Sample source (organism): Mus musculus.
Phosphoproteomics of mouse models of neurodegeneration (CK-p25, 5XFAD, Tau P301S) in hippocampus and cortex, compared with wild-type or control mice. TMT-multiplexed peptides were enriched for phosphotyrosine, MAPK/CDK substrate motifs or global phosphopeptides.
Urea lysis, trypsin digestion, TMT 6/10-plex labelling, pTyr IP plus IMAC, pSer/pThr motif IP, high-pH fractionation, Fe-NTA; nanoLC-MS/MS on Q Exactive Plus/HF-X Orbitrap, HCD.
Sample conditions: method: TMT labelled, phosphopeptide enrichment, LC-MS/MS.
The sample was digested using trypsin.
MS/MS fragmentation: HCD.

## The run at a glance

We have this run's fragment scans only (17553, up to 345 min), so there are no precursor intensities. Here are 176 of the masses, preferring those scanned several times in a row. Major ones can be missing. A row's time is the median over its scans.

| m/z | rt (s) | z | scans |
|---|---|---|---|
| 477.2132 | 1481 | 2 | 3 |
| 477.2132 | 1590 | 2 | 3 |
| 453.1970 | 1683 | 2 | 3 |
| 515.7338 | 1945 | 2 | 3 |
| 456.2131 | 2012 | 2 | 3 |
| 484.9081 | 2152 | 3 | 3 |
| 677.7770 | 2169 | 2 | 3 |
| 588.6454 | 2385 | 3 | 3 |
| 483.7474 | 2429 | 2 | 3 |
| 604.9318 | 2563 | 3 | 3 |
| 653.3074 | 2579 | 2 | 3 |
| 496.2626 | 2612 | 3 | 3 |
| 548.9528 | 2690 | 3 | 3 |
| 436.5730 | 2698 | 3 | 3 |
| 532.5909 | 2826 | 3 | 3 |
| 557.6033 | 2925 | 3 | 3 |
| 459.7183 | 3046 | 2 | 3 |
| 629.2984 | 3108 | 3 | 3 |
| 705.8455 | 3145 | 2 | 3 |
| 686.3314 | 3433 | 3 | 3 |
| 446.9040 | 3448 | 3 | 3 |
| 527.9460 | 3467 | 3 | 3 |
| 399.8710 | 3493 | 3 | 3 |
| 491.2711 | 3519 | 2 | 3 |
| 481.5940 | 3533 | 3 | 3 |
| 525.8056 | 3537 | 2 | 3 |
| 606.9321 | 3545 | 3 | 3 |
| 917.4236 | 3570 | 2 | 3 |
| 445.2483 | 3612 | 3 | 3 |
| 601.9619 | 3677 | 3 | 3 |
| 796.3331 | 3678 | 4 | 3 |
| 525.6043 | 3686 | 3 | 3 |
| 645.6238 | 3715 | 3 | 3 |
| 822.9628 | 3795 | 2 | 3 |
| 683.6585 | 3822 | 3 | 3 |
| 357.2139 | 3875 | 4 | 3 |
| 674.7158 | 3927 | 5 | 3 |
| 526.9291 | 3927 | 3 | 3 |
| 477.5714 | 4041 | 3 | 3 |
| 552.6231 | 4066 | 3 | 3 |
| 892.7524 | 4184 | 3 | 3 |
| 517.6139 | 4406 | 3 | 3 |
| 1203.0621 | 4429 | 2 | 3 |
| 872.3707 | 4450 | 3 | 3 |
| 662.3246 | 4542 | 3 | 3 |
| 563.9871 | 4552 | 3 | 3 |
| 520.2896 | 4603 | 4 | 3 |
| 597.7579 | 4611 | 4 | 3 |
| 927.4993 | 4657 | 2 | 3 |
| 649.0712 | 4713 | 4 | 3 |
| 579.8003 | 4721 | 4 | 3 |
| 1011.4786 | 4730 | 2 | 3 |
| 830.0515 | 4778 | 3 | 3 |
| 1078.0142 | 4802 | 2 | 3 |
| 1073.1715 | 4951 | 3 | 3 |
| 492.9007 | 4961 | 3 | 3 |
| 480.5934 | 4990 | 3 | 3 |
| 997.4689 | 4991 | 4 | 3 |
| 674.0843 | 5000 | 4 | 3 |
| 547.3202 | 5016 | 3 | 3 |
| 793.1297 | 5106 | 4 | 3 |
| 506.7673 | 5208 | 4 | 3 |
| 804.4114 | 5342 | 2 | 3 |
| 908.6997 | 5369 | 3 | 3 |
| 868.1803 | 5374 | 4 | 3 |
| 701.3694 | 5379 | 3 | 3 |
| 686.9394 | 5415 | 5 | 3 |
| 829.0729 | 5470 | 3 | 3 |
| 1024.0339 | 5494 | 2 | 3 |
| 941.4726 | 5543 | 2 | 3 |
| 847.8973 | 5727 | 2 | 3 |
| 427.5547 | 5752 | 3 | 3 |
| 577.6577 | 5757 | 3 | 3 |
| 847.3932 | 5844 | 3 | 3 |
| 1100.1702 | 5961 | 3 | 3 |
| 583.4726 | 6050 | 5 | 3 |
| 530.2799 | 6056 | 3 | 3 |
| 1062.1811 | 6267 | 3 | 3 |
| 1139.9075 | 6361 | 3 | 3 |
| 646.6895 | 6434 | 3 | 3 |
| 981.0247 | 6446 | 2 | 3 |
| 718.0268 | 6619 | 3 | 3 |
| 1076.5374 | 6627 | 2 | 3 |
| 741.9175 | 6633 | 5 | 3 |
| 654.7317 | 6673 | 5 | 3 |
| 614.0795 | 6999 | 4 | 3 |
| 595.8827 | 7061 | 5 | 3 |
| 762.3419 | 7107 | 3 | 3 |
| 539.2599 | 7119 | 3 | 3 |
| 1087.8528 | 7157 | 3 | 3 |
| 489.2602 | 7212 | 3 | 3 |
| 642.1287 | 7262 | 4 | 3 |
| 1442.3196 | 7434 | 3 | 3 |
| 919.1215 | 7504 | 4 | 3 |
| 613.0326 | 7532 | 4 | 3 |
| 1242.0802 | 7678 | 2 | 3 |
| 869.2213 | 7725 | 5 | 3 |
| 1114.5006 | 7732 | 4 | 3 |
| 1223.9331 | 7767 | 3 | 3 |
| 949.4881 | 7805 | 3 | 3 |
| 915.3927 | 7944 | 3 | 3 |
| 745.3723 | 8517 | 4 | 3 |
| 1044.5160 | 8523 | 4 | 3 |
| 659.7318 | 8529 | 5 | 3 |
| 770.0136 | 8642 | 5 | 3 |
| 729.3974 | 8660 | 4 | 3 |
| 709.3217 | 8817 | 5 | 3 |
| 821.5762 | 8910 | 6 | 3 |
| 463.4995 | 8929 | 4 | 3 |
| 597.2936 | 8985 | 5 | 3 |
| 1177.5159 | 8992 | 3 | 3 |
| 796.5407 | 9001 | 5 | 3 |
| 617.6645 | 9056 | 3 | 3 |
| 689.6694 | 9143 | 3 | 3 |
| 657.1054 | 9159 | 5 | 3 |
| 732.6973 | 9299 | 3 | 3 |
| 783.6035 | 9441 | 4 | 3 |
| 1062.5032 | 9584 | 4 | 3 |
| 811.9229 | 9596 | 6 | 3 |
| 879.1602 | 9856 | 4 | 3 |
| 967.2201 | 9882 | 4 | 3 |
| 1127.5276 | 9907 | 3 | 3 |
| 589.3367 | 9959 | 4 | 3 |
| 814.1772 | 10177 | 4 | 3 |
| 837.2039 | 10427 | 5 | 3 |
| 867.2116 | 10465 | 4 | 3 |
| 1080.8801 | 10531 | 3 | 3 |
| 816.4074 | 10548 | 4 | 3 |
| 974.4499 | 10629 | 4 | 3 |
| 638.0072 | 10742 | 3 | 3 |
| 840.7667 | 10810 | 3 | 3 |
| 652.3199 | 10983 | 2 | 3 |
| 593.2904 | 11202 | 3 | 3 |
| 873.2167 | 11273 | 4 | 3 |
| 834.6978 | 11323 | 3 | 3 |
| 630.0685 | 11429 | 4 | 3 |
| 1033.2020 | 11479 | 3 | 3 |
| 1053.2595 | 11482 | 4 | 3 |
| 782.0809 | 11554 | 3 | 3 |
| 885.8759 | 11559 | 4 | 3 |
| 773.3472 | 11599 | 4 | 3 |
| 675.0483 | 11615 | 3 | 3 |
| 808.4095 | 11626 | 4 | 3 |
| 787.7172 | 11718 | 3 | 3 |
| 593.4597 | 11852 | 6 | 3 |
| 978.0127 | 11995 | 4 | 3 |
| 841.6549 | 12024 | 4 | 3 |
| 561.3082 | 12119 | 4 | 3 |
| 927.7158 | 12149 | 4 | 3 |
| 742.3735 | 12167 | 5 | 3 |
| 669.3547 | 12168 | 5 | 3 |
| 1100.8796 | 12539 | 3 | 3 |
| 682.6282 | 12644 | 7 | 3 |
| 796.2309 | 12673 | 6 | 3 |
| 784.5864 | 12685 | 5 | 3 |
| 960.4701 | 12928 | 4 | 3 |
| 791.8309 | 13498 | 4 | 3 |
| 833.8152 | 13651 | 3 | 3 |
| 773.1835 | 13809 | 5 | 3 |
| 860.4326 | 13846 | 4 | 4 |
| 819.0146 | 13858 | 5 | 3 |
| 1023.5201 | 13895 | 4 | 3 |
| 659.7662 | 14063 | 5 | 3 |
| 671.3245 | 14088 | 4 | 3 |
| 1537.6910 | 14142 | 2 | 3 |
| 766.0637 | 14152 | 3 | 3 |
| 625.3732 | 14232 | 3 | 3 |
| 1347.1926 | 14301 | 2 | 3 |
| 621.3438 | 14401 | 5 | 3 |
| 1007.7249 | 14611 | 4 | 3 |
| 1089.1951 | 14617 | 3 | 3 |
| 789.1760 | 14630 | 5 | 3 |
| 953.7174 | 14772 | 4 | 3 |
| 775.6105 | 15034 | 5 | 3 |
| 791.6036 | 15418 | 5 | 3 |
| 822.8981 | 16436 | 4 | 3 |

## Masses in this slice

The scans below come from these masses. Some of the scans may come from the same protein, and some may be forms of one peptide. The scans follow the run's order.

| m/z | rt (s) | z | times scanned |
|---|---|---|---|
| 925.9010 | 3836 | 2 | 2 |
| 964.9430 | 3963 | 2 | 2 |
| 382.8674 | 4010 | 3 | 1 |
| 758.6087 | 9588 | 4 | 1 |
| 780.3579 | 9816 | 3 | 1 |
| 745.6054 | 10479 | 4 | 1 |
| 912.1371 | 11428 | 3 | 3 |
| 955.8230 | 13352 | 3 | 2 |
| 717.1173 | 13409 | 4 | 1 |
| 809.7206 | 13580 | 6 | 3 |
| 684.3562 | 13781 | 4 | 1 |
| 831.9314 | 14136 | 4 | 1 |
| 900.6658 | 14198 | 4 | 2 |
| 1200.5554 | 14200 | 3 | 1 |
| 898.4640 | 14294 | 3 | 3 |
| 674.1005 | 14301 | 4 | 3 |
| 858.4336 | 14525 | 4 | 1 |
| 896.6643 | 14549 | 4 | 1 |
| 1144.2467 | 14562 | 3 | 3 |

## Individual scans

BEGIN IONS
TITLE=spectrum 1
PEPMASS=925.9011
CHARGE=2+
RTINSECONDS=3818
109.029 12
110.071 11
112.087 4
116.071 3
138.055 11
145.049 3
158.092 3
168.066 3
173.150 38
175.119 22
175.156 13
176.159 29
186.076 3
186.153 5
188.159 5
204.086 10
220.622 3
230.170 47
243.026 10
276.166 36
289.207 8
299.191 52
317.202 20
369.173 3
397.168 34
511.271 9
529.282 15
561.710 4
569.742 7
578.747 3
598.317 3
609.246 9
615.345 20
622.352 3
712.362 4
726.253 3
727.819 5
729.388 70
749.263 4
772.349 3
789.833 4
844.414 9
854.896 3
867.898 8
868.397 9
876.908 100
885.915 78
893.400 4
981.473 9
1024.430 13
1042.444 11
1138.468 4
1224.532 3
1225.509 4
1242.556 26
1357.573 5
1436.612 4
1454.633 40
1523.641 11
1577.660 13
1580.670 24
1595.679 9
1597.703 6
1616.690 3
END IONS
Putative IDs:
#1 [+229.1629]-S[+79.9663]PDC[+57.0215]THDNPLETR	0.99
Source protein: Sodium/potassium-transporting ATPase subunit alpha-3 (Atp1a3, Q6PIC6)
Ions assigned: 876.908 is parent-H3PO4^2+ | 729.388 is y6 | 230.170 is whole tag | 1454.633 is y12 | 276.166 is y2 | 397.168 is b1 | 1242.556 is y10 | 175.119 is y1 | 615.345 is y5 | 1024.430 is b7-H3PO4 | 110.071 is Imm-H | 511.271 is b3-H3PO4 | 609.246 is b3 | 981.473 is y8 | 844.414 is y7 | 569.742 is b8-H3PO4^2+ | 1357.573 is y11 | 727.819 is y12^2+ | 561.710 is b7^2+ | 1138.468 is b8-H3PO4 | 712.362 is y6-NH3 | 112.087 is Imm-R-NH3 | 1436.612 is y12-H2O | 726.253 is int(PDC[+57.0215]THD) | 158.092 is y1-NH3 | 1224.532 is y10-H2O | 598.317 is y5-NH3 | 772.349 is b5-H3PO4 | 369.173 is a1

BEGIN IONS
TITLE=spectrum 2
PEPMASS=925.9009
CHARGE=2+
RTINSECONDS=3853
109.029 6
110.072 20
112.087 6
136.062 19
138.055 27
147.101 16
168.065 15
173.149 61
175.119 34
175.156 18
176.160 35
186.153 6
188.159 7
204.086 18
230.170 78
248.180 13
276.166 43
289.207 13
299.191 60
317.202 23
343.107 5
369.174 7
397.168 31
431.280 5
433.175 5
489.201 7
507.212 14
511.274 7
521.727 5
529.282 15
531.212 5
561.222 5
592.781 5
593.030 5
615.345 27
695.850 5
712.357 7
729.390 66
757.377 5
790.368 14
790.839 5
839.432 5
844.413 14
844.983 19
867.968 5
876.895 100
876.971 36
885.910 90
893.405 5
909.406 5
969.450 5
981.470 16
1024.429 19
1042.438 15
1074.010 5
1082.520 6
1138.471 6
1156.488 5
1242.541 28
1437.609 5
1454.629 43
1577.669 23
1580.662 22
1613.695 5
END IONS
The same precursor as scan 1. Recurring here: scan 1's y1, y2, y5, y6, y7, y8, y10 and y12.
Putative IDs:
#1 [+229.1629]-S[+79.9663]PDC[+57.0215]THDNPLETR	0.99
Source protein: Sodium/potassium-transporting ATPase subunit alpha-3 (Atp1a3, Q6PIC6)
Ions assigned: 230.170 is whole tag | 729.390 is y6 | 276.166 is y2 | 1454.629 is y12 | 175.119 is y1 | 397.168 is b1 | 1242.541 is y10 | 615.345 is y5 | 110.072 is Imm-H | 1024.429 is b7-H3PO4 | 981.470 is y8 | 844.413 is y7 | 712.357 is y6-NH3 | 511.274 is b3-H3PO4 | 369.174 is a1 | 1082.520 is y9 | 1138.471 is b8-H3PO4 | 112.087 is Imm-R-NH3 | 909.406 is b6-H3PO4 | 1437.609 is y12-NH3

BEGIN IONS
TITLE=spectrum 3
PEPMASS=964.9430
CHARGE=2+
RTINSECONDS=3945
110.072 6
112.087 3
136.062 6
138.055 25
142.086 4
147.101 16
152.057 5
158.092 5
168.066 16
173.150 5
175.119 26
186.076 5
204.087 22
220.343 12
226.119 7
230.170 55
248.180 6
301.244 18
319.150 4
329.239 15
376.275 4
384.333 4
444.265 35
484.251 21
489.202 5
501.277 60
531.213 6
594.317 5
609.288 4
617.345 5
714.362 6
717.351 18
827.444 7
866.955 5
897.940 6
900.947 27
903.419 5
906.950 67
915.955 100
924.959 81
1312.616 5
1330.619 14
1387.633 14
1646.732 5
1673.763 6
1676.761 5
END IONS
Putative IDs:
#1 [+229.1629]-VDNSS[+79.9663]LTGESEPQTR	0.50
#2 [+229.1629]-VDNS[+79.9663]SLTGESEPQTR	0.40
#3 [+229.1629]-VDNSSLT[+79.9663]GESEPQTR	0.05
Localization is not certain.
Source protein: Sodium/potassium-transporting ATPase subunit alpha-3 (Atp1a3, Q6PIC6) (or a close relative)
Ions assigned for the first candidate: 915.955 is parent-H3PO4^2+ | 501.277 is y4 | 230.170 is whole tag | 444.265 is b2 | 175.119 is y1 | 484.251 is y4-NH3 | 301.244 is a1 | 717.351 is y6 | 329.239 is b1 | 1387.633 is y13-H3PO4 | 1330.619 is b11-H3PO4 | 226.119 is int(PQ) | 827.444 is b6-H3PO4 | 714.362 is b5-H3PO4 | 158.092 is y1-NH3 | 903.419 is y8 | 112.087 is Imm-R-NH3

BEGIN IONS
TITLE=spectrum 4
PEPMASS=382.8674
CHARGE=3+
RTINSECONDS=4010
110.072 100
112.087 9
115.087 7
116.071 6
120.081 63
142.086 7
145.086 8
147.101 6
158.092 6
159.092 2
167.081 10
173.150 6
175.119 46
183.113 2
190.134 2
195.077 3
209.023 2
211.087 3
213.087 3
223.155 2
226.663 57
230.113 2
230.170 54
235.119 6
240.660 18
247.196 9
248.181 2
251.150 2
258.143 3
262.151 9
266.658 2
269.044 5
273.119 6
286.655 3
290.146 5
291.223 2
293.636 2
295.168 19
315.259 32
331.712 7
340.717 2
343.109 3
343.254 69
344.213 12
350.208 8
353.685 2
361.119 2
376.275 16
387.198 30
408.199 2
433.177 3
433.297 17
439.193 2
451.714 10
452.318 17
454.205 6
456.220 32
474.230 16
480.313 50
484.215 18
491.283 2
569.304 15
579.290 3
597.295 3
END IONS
Putative IDs:
#1 [+229.1629]-LHIS[+79.9663]PDR	0.99
Source protein: Macrophage migration inhibitory factor (Mif, P34884)
Ions assigned: 110.072 is Imm-H | 343.254 is b1 | 230.170 is whole tag | 480.313 is b2 | 175.119 is y1 | 456.220 is y4-H3PO4 | 315.259 is a1 | 387.198 is y3 | 240.660 is b2^2+ | 452.318 is a2 | 569.304 is y5-H3PO4 | 112.087 is Imm-R-NH3 | 350.208 is parent-H3PO4^3+ | 331.712 is b4-H3PO4^2+ | 273.119 is y2-NH3 | 158.092 is y1-NH3 | 290.146 is y2 | 213.087 is int(PD) | 223.155 is int(HI-CO) | 251.150 is int(HI) | 353.685 is y6-H3PO4^2+

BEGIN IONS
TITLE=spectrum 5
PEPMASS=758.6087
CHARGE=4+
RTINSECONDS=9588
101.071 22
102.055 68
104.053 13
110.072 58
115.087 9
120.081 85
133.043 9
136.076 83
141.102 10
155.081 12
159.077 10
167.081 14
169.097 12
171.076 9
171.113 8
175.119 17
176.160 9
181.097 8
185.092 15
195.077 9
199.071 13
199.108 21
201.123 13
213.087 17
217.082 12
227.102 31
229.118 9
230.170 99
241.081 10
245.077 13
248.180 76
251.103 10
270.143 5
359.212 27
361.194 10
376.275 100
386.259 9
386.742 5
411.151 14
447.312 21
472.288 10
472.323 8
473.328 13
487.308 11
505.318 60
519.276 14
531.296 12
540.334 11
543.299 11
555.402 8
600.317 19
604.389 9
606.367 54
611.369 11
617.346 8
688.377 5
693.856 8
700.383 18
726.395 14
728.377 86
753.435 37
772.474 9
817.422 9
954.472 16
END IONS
Putative IDs:
#1 [+229.1629]-EPSGQPEDS[+79.9663]PEAETSTLDVFTEK[+229.1629]	0.75
#2 [+229.1629]-EPSGQPEDSPEAETS[+79.9663]TLDVFTEK[+229.1629]	0.05
#3 other	0.20
Localization is not certain.
Source protein: Phosphofurin acidic cluster sorting protein 2 (Pacs2, Q3V3Q7), if the peptide is right
Ions assigned for the first candidate: 376.275 is y1 | 230.170 is whole tag | 728.377 is b5 | 120.081 is Imm-F | 102.055 is Imm-E | 505.318 is y2 | 606.367 is y3 | 753.435 is y4 | 359.212 is b1 | 101.071 is Imm-Q | 600.317 is b4 | 700.383 is a5 | 954.472 is b7 | 543.299 is b3 | 487.308 is y2-H2O

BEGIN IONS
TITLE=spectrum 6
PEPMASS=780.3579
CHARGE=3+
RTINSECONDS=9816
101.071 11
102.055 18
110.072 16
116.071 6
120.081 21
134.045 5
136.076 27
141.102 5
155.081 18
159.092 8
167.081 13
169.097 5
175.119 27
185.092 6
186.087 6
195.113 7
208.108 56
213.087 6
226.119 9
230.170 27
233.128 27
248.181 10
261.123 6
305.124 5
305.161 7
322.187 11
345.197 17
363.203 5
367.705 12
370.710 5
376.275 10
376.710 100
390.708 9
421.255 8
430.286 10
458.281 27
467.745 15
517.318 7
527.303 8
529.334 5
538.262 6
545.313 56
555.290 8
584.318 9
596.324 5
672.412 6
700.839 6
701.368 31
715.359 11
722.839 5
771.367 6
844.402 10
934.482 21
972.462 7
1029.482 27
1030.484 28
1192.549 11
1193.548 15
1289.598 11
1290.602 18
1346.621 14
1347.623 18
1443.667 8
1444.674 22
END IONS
Putative IDs:
#1 [+229.1629]-DLSSS[+79.9663]PPGPYGQEMYVFR	0.75
#2 [+229.1629]-DLSS[+79.9663]SPPGPYGQEMYVFR	0.20
Localization is not certain.
Source protein: 5'-AMP-activated protein kinase subunit beta-2 (Prkab2, Q6PAM0)
Ions assigned for the first candidate: 545.313 is b3 | 701.368 is b5-H3PO4 | 1030.484 is y8 isotope | 136.076 is Imm-Y | 175.119 is y1 | 1029.482 is y8 | 230.170 is whole tag | 458.281 is b2 | 120.081 is Imm-F | 1347.623 is y11 isotope | 102.055 is Imm-E | 345.197 is b1 | 1193.548 is y9 isotope | 1346.621 is y11 | 715.359 is y5 | 322.187 is y2 | 1289.598 is y10 | 101.071 is Imm-Q | 1192.549 is y9 | 844.402 is y6 | 430.286 is a2 | 584.318 is y4 | 1443.667 is y12 | 421.255 is y3 | 527.303 is b3-H2O | 972.462 is y7 | 305.161 is y2-NH3 | 517.318 is a3

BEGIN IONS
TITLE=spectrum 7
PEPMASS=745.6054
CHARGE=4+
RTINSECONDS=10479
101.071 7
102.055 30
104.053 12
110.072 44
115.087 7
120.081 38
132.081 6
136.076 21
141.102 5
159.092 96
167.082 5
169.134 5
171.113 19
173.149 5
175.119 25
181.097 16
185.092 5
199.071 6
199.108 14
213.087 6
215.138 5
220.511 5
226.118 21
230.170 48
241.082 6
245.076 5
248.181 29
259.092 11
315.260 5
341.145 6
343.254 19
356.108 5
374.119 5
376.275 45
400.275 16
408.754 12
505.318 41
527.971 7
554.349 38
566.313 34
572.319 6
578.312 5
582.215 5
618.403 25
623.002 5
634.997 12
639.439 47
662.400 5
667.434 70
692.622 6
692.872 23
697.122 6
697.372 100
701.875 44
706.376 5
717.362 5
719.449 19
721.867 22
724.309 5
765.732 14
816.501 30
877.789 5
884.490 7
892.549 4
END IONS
Putative IDs:
#1 [+229.1629]-LGPGLPQDGS[+79.9663]DEEDEEWPTLEK[+229.1629]	0.99
Source protein: Bystin (Bysl, O54825)
Ions assigned: 159.092 is Imm-W | 667.434 is b5 | 230.170 is whole tag | 639.439 is a5 | 376.275 is y1 | 505.318 is y2 | 554.349 is b4 | 566.313 is y7^2+ | 816.501 is y5 | 102.055 is Imm-E | 618.403 is y3 | 719.449 is y4 | 343.254 is b1 | 400.275 is b2 | 408.754 is y5^2+ | 101.071 is Imm-Q | 341.145 is int(PQD) | 374.119 is int(DEE) | 356.108 is int(DEE-H2O) | 315.260 is a1 | 892.549 is b7

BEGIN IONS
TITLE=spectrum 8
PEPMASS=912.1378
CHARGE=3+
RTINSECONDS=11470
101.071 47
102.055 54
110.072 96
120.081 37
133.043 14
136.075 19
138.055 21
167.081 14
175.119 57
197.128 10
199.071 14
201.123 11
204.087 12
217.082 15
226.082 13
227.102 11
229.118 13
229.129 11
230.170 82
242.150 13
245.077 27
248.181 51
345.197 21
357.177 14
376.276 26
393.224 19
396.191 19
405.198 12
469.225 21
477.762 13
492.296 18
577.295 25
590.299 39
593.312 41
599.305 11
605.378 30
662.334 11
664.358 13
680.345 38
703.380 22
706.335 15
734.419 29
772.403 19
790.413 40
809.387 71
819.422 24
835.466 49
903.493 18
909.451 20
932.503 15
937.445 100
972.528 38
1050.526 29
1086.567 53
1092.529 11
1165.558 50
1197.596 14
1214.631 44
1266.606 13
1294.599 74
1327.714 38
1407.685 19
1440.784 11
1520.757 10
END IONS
Putative IDs:
#1 [+229.1629]-DFTSEQIDEILQNHTEIVFAR	0.99
Source protein: Sodium/potassium-transporting ATPase subunit alpha-3 (Atp1a3, Q6PIC6)
Ions assigned: 937.445 is b6 | 110.072 is Imm-H | 230.170 is whole tag | 1294.599 is b9 | 809.387 is b5 | 175.119 is y1 | 102.055 is Imm-E | 1086.567 is y9 | 1165.558 is b8 | 835.466 is y7 | 101.071 is Imm-Q | 1214.631 is y10 | 593.312 is b3 | 1327.714 is y11 | 680.345 is b4 | 972.528 is y8 | 120.081 is Imm-F | 605.378 is y5 | 734.419 is y6 | 1050.526 is b7 | 245.077 is int(DE) | 345.197 is b1 | 909.451 is a6 | 1407.685 is b10 | 393.224 is y3 | 492.296 is y4 | 217.082 is int(SE) | 1197.596 is y10-NH3 | 199.071 is int(SE-H2O) | 357.177 is int(QID) | 229.118 is int(ID) | 242.150 is int(QI) | 477.762 is y8-H2O^2+ | 1266.606 is a9 | 664.358 is y11^2+ | 662.334 is b4-H2O | 599.305 is y10-NH3^2+ | 1440.784 is y12 | 201.123 is int(ID-CO) | 229.129 is y2-NH3 | 1520.757 is b11

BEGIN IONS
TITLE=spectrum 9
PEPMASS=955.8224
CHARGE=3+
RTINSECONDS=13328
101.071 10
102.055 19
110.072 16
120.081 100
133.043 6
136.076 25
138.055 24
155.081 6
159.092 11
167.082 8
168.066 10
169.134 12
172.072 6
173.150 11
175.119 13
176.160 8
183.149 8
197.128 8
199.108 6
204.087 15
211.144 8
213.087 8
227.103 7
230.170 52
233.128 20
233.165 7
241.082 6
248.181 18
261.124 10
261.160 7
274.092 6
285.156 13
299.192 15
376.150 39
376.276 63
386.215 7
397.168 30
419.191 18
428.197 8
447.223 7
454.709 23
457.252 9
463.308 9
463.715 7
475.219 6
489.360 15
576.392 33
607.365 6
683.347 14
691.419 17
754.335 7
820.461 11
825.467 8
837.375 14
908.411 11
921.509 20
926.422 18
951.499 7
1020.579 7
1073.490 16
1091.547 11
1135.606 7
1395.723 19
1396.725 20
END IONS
Putative IDs:
#1 [+229.1629]-S[+79.9663]PPYTAFLGNLPYDVTEDSIK[+229.1629]	0.70
#2 [+229.1629]-SPPY[+79.9663]TAFLGNLPYDVTEDSIK[+229.1629]	0.30
Localization is not certain.
Source protein: Eukaryotic translation initiation factor 4B (Eif4b, Q8BGD9)
Ions assigned for the first candidate: 120.081 is Imm-F | 376.276 is y1 | 230.170 is whole tag | 376.150 is int(PYD) | 576.392 is y3 | 397.168 is b1 | 136.076 is Imm-Y | 921.509 is y6 | 1396.725 is y10 isotope | 233.128 is int(PY-CO) | 1395.723 is y10 | 102.055 is Imm-E | 926.422 is b6 | 691.419 is y4 | 1073.490 is b7 | 489.360 is y2 | 837.375 is b5-H2O | 285.156 is int(LGN) | 820.461 is y5 | 908.411 is b6-H2O | 261.124 is int(PY) | 211.144 is int(LP) | 183.149 is int(LP-CO) | 1020.579 is y7 | 233.165 is int(FL-CO) | 754.335 is b4 | 1135.606 is y8 | 261.160 is int(FL) | 475.219 is int(PYDV) | 172.072 is int(GN)

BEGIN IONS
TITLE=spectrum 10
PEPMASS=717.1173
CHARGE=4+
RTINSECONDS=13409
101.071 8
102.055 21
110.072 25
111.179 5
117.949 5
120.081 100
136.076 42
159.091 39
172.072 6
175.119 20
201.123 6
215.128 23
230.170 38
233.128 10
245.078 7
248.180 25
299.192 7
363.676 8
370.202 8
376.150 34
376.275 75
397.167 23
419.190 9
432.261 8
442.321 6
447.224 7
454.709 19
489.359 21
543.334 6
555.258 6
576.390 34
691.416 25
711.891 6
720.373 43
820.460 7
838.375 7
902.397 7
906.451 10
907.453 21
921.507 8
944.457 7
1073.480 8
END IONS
Putative IDs:
#1 [+229.1629]-S[+79.9663]PPYTAFLGNLPYDVTEDSIK[+229.1629]	0.80
#2 [+229.1629]-SPPY[+79.9663]TAFLGNLPYDVTEDSIK[+229.1629]	0.05
Localization is not certain.
Source protein: Eukaryotic translation initiation factor 4B (Eif4b, Q8BGD9)
Ions assigned for the first candidate: 120.081 is Imm-F | 376.275 is y1 | 136.076 is Imm-Y | 230.170 is whole tag | 576.390 is y3 | 376.150 is int(PYD) | 691.416 is y4 | 397.167 is b1 | 489.359 is y2 | 102.055 is Imm-E | 921.507 is y6 | 1073.480 is b7 | 820.460 is y5 | 245.078 is int(ED) | 201.123 is int(VT) | 172.072 is int(GN)

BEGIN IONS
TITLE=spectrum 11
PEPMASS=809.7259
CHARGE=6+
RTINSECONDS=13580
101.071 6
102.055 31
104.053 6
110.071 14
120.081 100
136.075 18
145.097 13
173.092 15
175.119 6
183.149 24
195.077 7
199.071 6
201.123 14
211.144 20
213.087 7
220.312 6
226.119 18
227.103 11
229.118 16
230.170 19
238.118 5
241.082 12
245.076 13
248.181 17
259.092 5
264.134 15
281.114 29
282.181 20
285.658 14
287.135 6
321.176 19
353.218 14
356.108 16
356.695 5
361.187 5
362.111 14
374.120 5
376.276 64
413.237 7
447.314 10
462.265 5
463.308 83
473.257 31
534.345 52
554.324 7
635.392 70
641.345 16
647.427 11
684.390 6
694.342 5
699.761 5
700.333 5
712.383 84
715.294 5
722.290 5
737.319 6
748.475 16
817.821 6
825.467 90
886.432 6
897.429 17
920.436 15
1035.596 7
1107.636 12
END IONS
Putative IDs: no confident match

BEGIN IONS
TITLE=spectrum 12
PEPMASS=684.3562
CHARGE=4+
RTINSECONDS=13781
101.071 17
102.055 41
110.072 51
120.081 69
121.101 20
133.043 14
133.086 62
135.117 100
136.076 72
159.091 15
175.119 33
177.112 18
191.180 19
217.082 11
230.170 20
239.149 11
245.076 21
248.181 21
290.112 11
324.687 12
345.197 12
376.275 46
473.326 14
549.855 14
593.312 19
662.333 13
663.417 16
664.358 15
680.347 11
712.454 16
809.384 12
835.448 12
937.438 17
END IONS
The same neutral mass as scan 8, at another charge, but 39 min later. Shared peaks include scan 8's b1, b3, b4, b5, b6, y1 and y11^2+.
Putative IDs:
#1 [+229.1629]-DFTSEQIDEILQNHTEIVFAR	0.90
Source protein: Sodium/potassium-transporting ATPase subunit alpha-3 (Atp1a3, Q6PIC6)
Ions assigned: 120.081 is Imm-F | 110.072 is Imm-H | 102.055 is Imm-E | 175.119 is y1 | 230.170 is whole tag | 593.312 is b3 | 937.438 is b6 | 101.071 is Imm-Q | 664.358 is y11^2+ | 662.333 is b4-H2O | 345.197 is b1 | 809.384 is b5 | 680.347 is b4

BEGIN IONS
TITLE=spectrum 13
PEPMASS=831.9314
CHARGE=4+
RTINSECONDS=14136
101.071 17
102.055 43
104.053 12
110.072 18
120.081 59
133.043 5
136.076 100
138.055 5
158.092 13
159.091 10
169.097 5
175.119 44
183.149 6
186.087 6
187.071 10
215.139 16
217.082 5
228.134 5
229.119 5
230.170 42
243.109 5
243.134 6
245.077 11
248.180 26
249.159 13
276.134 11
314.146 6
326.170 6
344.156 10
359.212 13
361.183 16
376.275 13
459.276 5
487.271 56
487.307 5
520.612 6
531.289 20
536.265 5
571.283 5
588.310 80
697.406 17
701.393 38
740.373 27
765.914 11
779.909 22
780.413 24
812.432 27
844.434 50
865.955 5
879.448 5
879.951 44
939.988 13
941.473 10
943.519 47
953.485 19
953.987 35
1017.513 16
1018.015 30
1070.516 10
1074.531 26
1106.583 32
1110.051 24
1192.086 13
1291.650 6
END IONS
Putative IDs:
#1 [+229.1629]-EQPLDEEMK[+229.1629]EAFQNAYLELGGLGER	0.99
Source protein: Sodium/potassium-transporting ATPase subunit alpha-3 (Atp1a3, Q6PIC6)
Ions assigned: 136.076 is Imm-Y | 588.310 is y6 | 120.081 is Imm-F | 487.271 is b2 | 844.434 is b10^2+ | 943.519 is y9 | 879.951 is b11^2+ | 175.119 is y1 | 102.055 is Imm-E | 230.170 is whole tag | 701.393 is y7 | 953.987 is b12^2+ isotope | 1106.583 is y10 | 1018.015 is b13^2+ isotope | 812.432 is b5 | 1074.531 is b14^2+ | 780.413 is b9^2+ isotope | 1110.051 is b15^2+ | 779.909 is b9^2+ | 531.289 is y5 | 953.485 is b12^2+ | 697.406 is b4 | 101.071 is Imm-Q | 1017.513 is b13^2+ | 361.183 is y3 | 215.139 is int(LE-CO) | 158.092 is y1-NH3 | 359.212 is b1 | 104.053 is Imm-M | 276.134 is int(FQ) | 245.077 is int(DE) | 344.156 is y3-NH3 | 187.071 is int(GE) | 941.473 is b6 | 1070.516 is b7 | 243.134 is int(LE) | 186.087 is int(NA) | 326.170 is int(PLD) | 314.146 is int(QNA) | 1291.650 is y12 | 243.109 is int(QN) | 229.119 is int(LD) | 459.276 is a2 | 571.283 is y6-NH3 | 228.134 is int(LGG) | 217.082 is int(DE-CO) | 487.307 is int(K[+229.1629]E)

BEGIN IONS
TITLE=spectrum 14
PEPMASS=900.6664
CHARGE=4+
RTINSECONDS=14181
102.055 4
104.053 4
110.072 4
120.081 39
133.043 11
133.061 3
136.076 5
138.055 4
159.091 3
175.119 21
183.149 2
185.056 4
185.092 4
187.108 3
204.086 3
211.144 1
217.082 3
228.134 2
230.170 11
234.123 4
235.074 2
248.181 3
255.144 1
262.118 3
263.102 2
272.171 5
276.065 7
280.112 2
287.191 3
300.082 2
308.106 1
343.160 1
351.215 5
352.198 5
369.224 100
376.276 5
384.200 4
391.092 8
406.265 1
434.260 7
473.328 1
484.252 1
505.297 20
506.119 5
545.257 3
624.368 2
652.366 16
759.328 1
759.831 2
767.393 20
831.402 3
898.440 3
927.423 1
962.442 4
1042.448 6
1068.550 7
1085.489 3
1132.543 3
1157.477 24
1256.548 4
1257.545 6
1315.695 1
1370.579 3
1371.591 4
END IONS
Putative IDs:
#1 [+229.1629]-GFAFDC[+57.0215]DDVNFTTDNLC[+57.0215]FVGLMSM[+15.9949]IDPPR	0.95
Source protein: Sodium/potassium-transporting ATPase subunit alpha-3 (Atp1a3, Q6PIC6)
Ions assigned: 369.224 is y3 | 120.081 is Imm-F | 1157.477 is b8 | 175.119 is y1 | 505.297 is b3 | 767.393 is b5 | 652.366 is b4 | 133.043 is Imm-C(cam) | 230.170 is whole tag | 391.092 is int(DC[+57.0215]D) | 276.065 is int(DC[+57.0215]) | 434.260 is b2 | 1068.550 is y10-CH4SO | 1257.545 is b9 isotope | 1042.448 is b7 | 272.171 is y2 | 506.119 is int(DC[+57.0215]DD) | 352.198 is y3-NH3 | 351.215 is y3-H2O | 962.442 is y8 | 1371.591 is b10 isotope | 1256.548 is b9 | 234.123 is int(NF-CO) | 104.053 is Imm-M | 1132.543 is y10 | 1370.579 is b10 | 831.402 is y7 | 262.118 is int(NF) | 217.082 is int(TD) | 287.191 is b1 | 898.440 is y8-CH4SO | 235.074 is int(SM[+15.9949]) | 228.134 is int(NL) | 624.368 is a4 | 263.102 is int(FD) | 280.112 is int(C[+57.0215]F-CO) | 484.252 is y4 | 343.160 is int(DNL) | 927.423 is b6 | 308.106 is int(C[+57.0215]F) | 406.265 is a2 | 255.144 is y2-NH3

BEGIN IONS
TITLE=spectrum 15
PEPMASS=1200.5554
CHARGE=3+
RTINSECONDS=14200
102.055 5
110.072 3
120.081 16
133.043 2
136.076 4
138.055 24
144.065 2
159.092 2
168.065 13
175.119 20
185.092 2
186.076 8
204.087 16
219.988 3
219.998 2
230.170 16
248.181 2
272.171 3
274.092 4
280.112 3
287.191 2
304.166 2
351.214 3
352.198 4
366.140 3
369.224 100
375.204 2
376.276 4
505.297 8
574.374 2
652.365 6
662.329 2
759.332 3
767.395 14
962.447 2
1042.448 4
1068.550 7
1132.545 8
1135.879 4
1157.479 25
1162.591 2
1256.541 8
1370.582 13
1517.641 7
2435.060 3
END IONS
Same neutral mass as scan 14, in a different charge state and at about the same time. Shared peaks include that scan's b8, b9, b10, y1, y2, y3, y8 and y10.
Putative IDs:
#1 [+229.1629]-GFAFDC[+57.0215]DDVNFTTDNLC[+57.0215]FVGLMSM[+15.9949]IDPPR	0.55
#2 [+229.1629]-GFAFDC[+57.0215]DDVNFTTDNLC[+57.0215]FVGLM[+15.9949]SMIDPPR	0.40
Localization is not certain.
Source protein: Sodium/potassium-transporting ATPase subunit alpha-3 (Atp1a3, Q6PIC6)
Ions assigned for the first candidate: 369.224 is y3 | 1157.479 is b8 | 175.119 is y1 | 230.170 is whole tag | 120.081 is Imm-F | 767.395 is b5 | 1370.582 is b10 | 1256.541 is b9 | 505.297 is b3 | 1132.545 is y10 | 1068.550 is y10-CH4SO | 1517.641 is b11 | 652.365 is b4 | 1042.448 is b7 | 352.198 is y3-NH3 | 351.214 is y3-H2O | 272.171 is y2 | 133.043 is Imm-C(cam) | 962.447 is y8 | 287.191 is b1 | 304.166 is int(FVG)

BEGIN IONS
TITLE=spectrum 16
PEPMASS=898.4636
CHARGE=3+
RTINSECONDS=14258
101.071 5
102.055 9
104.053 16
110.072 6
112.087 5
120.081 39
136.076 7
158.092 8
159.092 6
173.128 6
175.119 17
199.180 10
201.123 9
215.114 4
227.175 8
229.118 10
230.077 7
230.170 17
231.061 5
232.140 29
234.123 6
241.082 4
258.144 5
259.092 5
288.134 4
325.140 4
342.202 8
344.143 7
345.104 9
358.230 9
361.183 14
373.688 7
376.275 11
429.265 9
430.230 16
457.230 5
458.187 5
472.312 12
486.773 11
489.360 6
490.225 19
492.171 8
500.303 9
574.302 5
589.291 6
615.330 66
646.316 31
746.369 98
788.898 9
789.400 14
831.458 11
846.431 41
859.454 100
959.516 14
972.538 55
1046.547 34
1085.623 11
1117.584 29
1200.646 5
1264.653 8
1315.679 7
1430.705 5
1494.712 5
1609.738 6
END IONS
Putative IDs:
#1 [+229.1629]-QAADMILLDDNFASIVTGVEEGR	0.99
Source protein: Sodium/potassium-transporting ATPase subunit alpha-3 (Atp1a3, Q6PIC6) (or a close relative)
Ions assigned: 859.454 is b6 | 746.369 is b5 | 615.330 is b4 | 972.538 is b7 | 846.431 is y8 | 120.081 is Imm-F | 1046.547 is y10 | 646.316 is y6 | 232.140 is y2 | 1117.584 is y11 | 490.225 is y4 | 230.170 is whole tag | 175.119 is y1 | 104.053 is Imm-M | 361.183 is y3 | 959.516 is y9 | 472.312 is a3 | 1085.623 is b8 | 831.458 is a6 | 199.180 is int(IL-CO) | 229.118 is int(LD) | 201.123 is int(SI) | 345.104 is int(DDN) | 358.230 is b1 | 429.265 is b2 | 102.055 is Imm-E | 500.303 is b3 | 1264.653 is y12 | 227.175 is int(IL) | 158.092 is y1-NH3 | 492.171 is int(DDNF) | 342.202 is int(LLD) | 344.143 is int(LDD) | 230.077 is int(DN) | 1315.679 is b10 | 589.291 is y5 | 173.128 is int(SI-CO) | 458.187 is int(LDDN) | 1200.646 is b9 | 112.087 is Imm-R-NH3 | 101.071 is Imm-Q | 457.230 is int(LLDD) | 259.092 is int(EE) | 231.061 is int(DD) | 258.144 is int(VTG) | 215.114 is y2-NH3 | 241.082 is int(EE-H2O)

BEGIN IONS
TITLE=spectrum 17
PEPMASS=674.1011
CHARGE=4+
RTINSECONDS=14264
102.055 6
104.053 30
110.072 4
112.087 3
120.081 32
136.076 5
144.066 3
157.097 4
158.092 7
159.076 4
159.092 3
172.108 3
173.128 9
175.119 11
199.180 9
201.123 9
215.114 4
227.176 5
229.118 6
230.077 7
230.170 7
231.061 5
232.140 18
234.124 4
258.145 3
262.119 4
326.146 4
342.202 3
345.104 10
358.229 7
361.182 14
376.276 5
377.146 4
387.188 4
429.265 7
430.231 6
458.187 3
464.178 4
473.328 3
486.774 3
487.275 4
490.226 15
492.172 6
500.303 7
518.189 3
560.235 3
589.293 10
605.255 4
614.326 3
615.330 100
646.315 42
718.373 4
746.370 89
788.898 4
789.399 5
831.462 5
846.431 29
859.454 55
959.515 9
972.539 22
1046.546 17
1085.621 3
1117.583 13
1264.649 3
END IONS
Same neutral mass as scan 16, in a different charge state and at about the same time. The peaks in common include that scan's y4, y5, y6, y8, y9, y10, y11 and y12.
Putative IDs:
#1 [+229.1629]-QAADMILLDDNFASIVTGVEEGR	0.99
Source protein: Sodium/potassium-transporting ATPase subunit alpha-3 (Atp1a3, Q6PIC6) (or a close relative)
Ions assigned: 615.330 is b4 | 746.370 is b5 | 859.454 is b6 | 646.315 is y6 | 120.081 is Imm-F | 104.053 is Imm-M | 846.431 is y8 | 972.539 is b7 | 232.140 is y2 | 1046.546 is y10 | 490.226 is y4 | 361.182 is y3 | 1117.583 is y11 | 175.119 is y1 | 345.104 is int(DDN) | 589.293 is y5 | 201.123 is int(SI) | 173.128 is int(SI-CO) | 959.515 is y9 | 199.180 is int(IL-CO) | 358.229 is b1 | 230.170 is whole tag | 158.092 is y1-NH3 | 500.303 is b3 | 429.265 is b2 | 230.077 is int(DN) | 102.055 is Imm-E | 492.172 is int(DDNF) | 229.118 is int(LD) | 831.462 is a6 | 227.176 is int(IL) | 231.061 is int(DD) | 377.146 is int(DNF) | 262.119 is int(NF) | 234.124 is int(NF-CO) | 157.097 is int(GV) | 387.188 is int(TGVE) | 215.114 is y2-NH3 | 718.373 is a5 | 159.076 is int(AS) | 112.087 is Imm-R-NH3 | 458.187 is int(LDDN) | 1264.649 is y12 | 258.145 is int(VTG) | 342.202 is int(LLD) | 1085.621 is b8

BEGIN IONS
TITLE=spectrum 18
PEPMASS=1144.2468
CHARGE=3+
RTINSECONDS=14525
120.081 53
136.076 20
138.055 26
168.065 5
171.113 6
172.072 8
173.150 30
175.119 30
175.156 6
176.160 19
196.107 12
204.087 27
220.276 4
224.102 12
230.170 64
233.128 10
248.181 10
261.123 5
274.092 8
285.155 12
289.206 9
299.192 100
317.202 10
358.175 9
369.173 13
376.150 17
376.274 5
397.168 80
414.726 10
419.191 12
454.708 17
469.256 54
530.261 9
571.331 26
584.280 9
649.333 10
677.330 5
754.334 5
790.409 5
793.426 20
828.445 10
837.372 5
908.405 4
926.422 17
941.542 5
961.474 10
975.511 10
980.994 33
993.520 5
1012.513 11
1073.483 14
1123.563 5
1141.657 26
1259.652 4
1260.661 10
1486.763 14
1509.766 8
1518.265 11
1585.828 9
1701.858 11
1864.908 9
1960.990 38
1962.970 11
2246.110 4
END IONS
Putative IDs:
#1 [+229.1629]-S[+79.9663]PPYTAFLGNLPYDVTEDSIK[+229.1629]DFFR	0.99
Source protein: Eukaryotic translation initiation factor 4B (Eif4b, Q8BGD9)
Ions assigned: 397.168 is b1 | 230.170 is whole tag | 469.256 is y3 | 120.081 is Imm-F | 1960.990 is y14 | 980.994 is y14^2+ | 175.119 is y1 | 571.331 is y7^2+ | 1141.657 is y7 | 793.426 is y11^2+ | 136.076 is Imm-Y | 376.150 is int(PYD) | 926.422 is b6 | 1073.483 is b7 | 1486.763 is y10 | 369.173 is a1 | 285.155 is int(LGN) | 828.445 is b6-H3PO4 | 233.128 is int(PY-CO) | 975.511 is b7-H3PO4 | 358.175 is int(PPY) | 530.261 is int(PPYTA) | 584.280 is y4 | 1585.828 is y11 | 172.072 is int(GN) | 171.113 is int(LG) | 261.123 is int(PY) | 837.372 is b5-H2O | 754.334 is b4 | 941.542 is y5 | 677.330 is int(PPYTAF) | 1259.652 is b10-H3PO4 | 908.405 is b6-H2O

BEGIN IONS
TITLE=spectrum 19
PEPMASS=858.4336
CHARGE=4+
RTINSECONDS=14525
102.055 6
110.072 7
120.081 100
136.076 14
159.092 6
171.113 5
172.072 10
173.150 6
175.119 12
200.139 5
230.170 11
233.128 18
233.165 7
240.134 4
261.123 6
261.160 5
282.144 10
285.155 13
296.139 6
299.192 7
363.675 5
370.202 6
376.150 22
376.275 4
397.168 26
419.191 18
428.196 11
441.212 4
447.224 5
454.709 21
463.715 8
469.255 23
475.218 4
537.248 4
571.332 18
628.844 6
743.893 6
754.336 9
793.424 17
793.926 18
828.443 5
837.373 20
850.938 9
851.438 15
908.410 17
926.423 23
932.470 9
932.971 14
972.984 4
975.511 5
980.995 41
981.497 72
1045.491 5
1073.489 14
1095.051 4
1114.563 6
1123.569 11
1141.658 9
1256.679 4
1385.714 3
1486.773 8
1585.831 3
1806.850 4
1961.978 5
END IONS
The same neutral mass as scan 18, in a different charge state and at about the same time. Recurring here: scan 18's y1, y3, y7, y7^2+, y10, y11, y11^2+ and y14^2+.
Putative IDs:
#1 [+229.1629]-S[+79.9663]PPYTAFLGNLPYDVTEDSIK[+229.1629]DFFR	0.99
Source protein: Eukaryotic translation initiation factor 4B (Eif4b, Q8BGD9)
Ions assigned: 120.081 is Imm-F | 981.497 is y14^2+ isotope | 980.995 is y14^2+ | 397.168 is b1 | 469.255 is y3 | 926.423 is b6 | 376.150 is int(PYD) | 837.373 is b5-H2O | 233.128 is int(PY-CO) | 571.332 is y7^2+ | 793.926 is y11^2+ isotope | 908.410 is b6-H2O | 793.424 is y11^2+ | 851.438 is y12^2+ isotope | 1073.489 is b7 | 932.971 is y13^2+ isotope | 136.076 is Imm-Y | 285.155 is int(LGN) | 175.119 is y1 | 230.170 is whole tag | 172.072 is int(GN) | 932.470 is y13^2+ | 754.336 is b4 | 850.938 is y12^2+ | 1141.658 is y7 | 1486.773 is y10 | 233.165 is int(FL-CO) | 743.893 is y10^2+ | 628.844 is y8^2+ | 261.123 is int(PY) | 1114.563 is y17-NH3^2+ | 102.055 is Imm-E | 975.511 is b7-H3PO4 | 261.160 is int(FL) | 171.113 is int(LG) | 828.443 is b6-H3PO4 | 1045.491 is a7 | 1256.679 is y8 | 475.218 is int(PYDV) | 1585.831 is y11 | 1385.714 is y9

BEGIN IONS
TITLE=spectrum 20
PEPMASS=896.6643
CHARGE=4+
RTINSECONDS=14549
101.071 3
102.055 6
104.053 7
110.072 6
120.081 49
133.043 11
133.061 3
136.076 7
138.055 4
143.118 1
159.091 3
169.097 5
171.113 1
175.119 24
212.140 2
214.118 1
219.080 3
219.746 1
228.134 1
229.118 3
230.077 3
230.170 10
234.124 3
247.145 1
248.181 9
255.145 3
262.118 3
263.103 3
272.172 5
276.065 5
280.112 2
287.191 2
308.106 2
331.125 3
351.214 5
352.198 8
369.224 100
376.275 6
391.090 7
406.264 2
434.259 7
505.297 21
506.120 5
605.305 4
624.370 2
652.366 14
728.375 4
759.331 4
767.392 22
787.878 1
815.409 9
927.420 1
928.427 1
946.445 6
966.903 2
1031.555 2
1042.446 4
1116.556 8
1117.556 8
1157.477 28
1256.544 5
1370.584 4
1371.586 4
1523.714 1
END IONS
Against scan 14, this peptide measures about 16.01 Da lighter. Recurring here: scan 14's b6, b7, b8, b9, b10, y1, y2 and y3. Moved by the same mass: that scan's y7 to 815.409, y8 to 946.445, y10 to 1116.556.
Putative IDs:
#1 [+229.1629]-GFAFDC[+57.0215]DDVNFTTDNLC[+57.0215]FVGLMSMIDPPR	0.99
Source protein: Sodium/potassium-transporting ATPase subunit alpha-3 (Atp1a3, Q6PIC6)
Ions assigned: 369.224 is y3 | 120.081 is Imm-F | 1157.477 is b8 | 175.119 is y1 | 767.392 is b5 | 505.297 is b3 | 652.366 is b4 | 133.043 is Imm-C(cam) | 230.170 is whole tag | 815.409 is y7 | 1117.556 is y10 isotope | 352.198 is y3-NH3 | 1116.556 is y10 | 434.259 is b2 | 104.053 is Imm-M | 391.090 is int(DC[+57.0215]D) | 946.445 is y8 | 1256.544 is b9 | 272.172 is y2 | 276.065 is int(DC[+57.0215]) | 351.214 is y3-H2O | 506.120 is int(DC[+57.0215]DD) | 1042.446 is b7 | 1371.586 is b10 isotope | 728.375 is y6 | 1370.584 is b10 | 219.080 is int(MS) | 263.103 is int(FD) | 255.145 is y2-NH3 | 331.125 is int(TDN) | 262.118 is int(NF) | 230.077 is int(DN) | 229.118 is int(ID) | 234.124 is int(NF-CO) | 624.370 is a4 | 280.112 is int(C[+57.0215]F-CO) | 308.106 is int(C[+57.0215]F) | 287.191 is b1 | 406.264 is a2 | 214.118 is int(VN) | 928.427 is b6 isotope | 143.118 is int(GL-CO) | 171.113 is int(GL) | 927.420 is b6 | 247.145 is int(FV) | 228.134 is int(NL)

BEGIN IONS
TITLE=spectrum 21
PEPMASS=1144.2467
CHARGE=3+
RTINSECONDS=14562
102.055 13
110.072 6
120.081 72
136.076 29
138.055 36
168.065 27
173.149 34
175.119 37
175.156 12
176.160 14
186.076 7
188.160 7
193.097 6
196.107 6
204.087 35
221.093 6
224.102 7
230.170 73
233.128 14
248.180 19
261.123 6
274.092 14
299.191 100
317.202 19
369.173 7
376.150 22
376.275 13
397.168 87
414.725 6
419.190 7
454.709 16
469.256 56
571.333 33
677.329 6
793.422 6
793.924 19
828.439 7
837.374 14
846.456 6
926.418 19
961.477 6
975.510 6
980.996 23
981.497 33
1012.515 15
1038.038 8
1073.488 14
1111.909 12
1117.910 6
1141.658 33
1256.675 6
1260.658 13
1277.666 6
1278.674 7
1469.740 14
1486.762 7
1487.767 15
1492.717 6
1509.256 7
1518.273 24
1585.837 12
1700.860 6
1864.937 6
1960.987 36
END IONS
Same precursor as scan 18. Recurring here: scan 18's y3, y7, y7^2+, y10, y11, y11^2+, y14 and y14^2+.
Putative IDs:
#1 [+229.1629]-S[+79.9663]PPYTAFLGNLPYDVTEDSIK[+229.1629]DFFR	0.90
Source protein: Eukaryotic translation initiation factor 4B (Eif4b, Q8BGD9)
Ions assigned: 397.168 is b1 | 230.170 is whole tag | 120.081 is Imm-F | 469.256 is y3 | 175.119 is y1 | 1960.987 is y14 | 981.497 is y14^2+ isotope | 1141.658 is y7 | 571.333 is y7^2+ | 136.076 is Imm-Y | 980.996 is y14^2+ | 376.150 is int(PYD) | 926.418 is b6 | 233.128 is int(PY-CO) | 837.374 is b5-H2O | 1469.740 is y10-NH3 | 1073.488 is b7 | 102.055 is Imm-E | 1585.837 is y11 | 369.173 is a1 | 828.439 is b6-H3PO4 | 1509.256 is y24-NH3^2+ | 1486.762 is y10 | 793.422 is y11^2+ | 975.510 is b7-H3PO4 | 1700.860 is y12 | 1256.675 is y8 | 261.123 is int(PY) | 677.329 is int(PPYTAF)

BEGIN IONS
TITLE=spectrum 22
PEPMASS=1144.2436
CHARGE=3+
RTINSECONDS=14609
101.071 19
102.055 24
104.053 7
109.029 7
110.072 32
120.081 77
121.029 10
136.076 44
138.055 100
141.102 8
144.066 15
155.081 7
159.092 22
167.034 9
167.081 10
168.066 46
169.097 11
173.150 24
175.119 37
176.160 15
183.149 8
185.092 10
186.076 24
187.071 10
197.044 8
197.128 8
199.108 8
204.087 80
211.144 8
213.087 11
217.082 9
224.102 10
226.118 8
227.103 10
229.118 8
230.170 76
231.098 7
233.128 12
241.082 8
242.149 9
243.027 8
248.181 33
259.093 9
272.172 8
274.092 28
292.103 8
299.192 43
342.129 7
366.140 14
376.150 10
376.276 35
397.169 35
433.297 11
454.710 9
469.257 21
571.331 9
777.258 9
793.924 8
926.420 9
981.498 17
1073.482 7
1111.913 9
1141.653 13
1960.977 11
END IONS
The same neutral mass as scan 19, at another charge. Shared peaks include that scan's b1, b6, b7, y1, y3, y7 and y7^2+.
Putative IDs:
#1 [+229.1629]-S[+79.9663]PPYTAFLGNLPYDVTEDSIK[+229.1629]DFFR	0.90
Source protein: Eukaryotic translation initiation factor 4B (Eif4b, Q8BGD9)
Ions assigned: 120.081 is Imm-F | 230.170 is whole tag | 136.076 is Imm-Y | 175.119 is y1 | 397.169 is b1 | 102.055 is Imm-E | 469.257 is y3 | 1141.653 is y7 | 1960.977 is y14 | 376.150 is int(PYD) | 571.331 is y7^2+ | 926.420 is b6 | 1073.482 is b7

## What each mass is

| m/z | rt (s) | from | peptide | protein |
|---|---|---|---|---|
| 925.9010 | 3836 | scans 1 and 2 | [+229.1629]-S[+79.9663]PDC[+57.0215]THDNPLETR | Atp1a3 |
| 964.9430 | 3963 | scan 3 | [+229.1629]-VDNSS[+79.9663]LTGESEPQTR (site uncertain) | Atp1a3 (or a close relative) |
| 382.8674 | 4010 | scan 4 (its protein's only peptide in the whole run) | [+229.1629]-LHIS[+79.9663]PDR | Mif (rests on one peptide) |
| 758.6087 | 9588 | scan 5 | [+229.1629]-EPSGQPEDS[+79.9663]PEAETSTLDVFTEK[+229.1629] (uncertain) | Pacs2, if the peptide is right |
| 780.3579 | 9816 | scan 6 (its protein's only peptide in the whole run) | [+229.1629]-DLSSS[+79.9663]PPGPYGQEMYVFR (site uncertain) | Prkab2 (rests on one peptide) |
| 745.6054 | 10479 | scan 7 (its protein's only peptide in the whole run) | [+229.1629]-LGPGLPQDGS[+79.9663]DEEDEEWPTLEK[+229.1629] | Bysl (rests on one peptide) |
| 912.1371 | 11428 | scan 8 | [+229.1629]-DFTSEQIDEILQNHTEIVFAR | Atp1a3 |
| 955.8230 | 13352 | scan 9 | [+229.1629]-S[+79.9663]PPYTAFLGNLPYDVTEDSIK[+229.1629] (site uncertain) | Eif4b |
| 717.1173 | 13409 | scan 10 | [+229.1629]-S[+79.9663]PPYTAFLGNLPYDVTEDSIK[+229.1629] (site uncertain) | Eif4b |
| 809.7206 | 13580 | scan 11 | unlabelled | - |
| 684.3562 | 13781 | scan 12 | [+229.1629]-DFTSEQIDEILQNHTEIVFAR | Atp1a3 |
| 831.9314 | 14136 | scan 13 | [+229.1629]-EQPLDEEMK[+229.1629]EAFQNAYLELGGLGER | Atp1a3 |
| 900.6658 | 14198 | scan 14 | [+229.1629]-GFAFDC[+57.0215]DDVNFTTDNLC[+57.0215]FVGLMSM[+15.9949]IDPPR | Atp1a3 |
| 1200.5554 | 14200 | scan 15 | [+229.1629]-GFAFDC[+57.0215]DDVNFTTDNLC[+57.0215]FVGLMSM[+15.9949]IDPPR (site uncertain) | Atp1a3 |
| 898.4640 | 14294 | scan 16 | [+229.1629]-QAADMILLDDNFASIVTGVEEGR | Atp1a3 (or a close relative) |
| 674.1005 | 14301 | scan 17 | [+229.1629]-QAADMILLDDNFASIVTGVEEGR | Atp1a3 (or a close relative) |
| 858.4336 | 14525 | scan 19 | [+229.1629]-S[+79.9663]PPYTAFLGNLPYDVTEDSIK[+229.1629]DFFR | Eif4b |
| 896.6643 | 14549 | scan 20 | [+229.1629]-GFAFDC[+57.0215]DDVNFTTDNLC[+57.0215]FVGLMSMIDPPR | Atp1a3 |
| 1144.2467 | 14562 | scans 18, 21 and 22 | [+229.1629]-S[+79.9663]PPYTAFLGNLPYDVTEDSIK[+229.1629]DFFR | Eif4b |

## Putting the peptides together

- Scans 1, 2, 3, 8, 12, 13, 14, 15, 16, 17 and 20: 6 peptides of Sodium/potassium-transporting ATPase subunit alpha-3 (Atp1a3, Q6PIC6). These scans cover residues 203-230, 517-541, 558-586, 662-682 and 734-756 of its 1013 residues. 2 of the peptides could also come from a close relative.
- Scans 9, 10, 18, 19, 21 and 22: 2 peptides of Eukaryotic translation initiation factor 4B (Eif4b, Q8BGD9). These scans cover residues 93-117 of its 611 residues.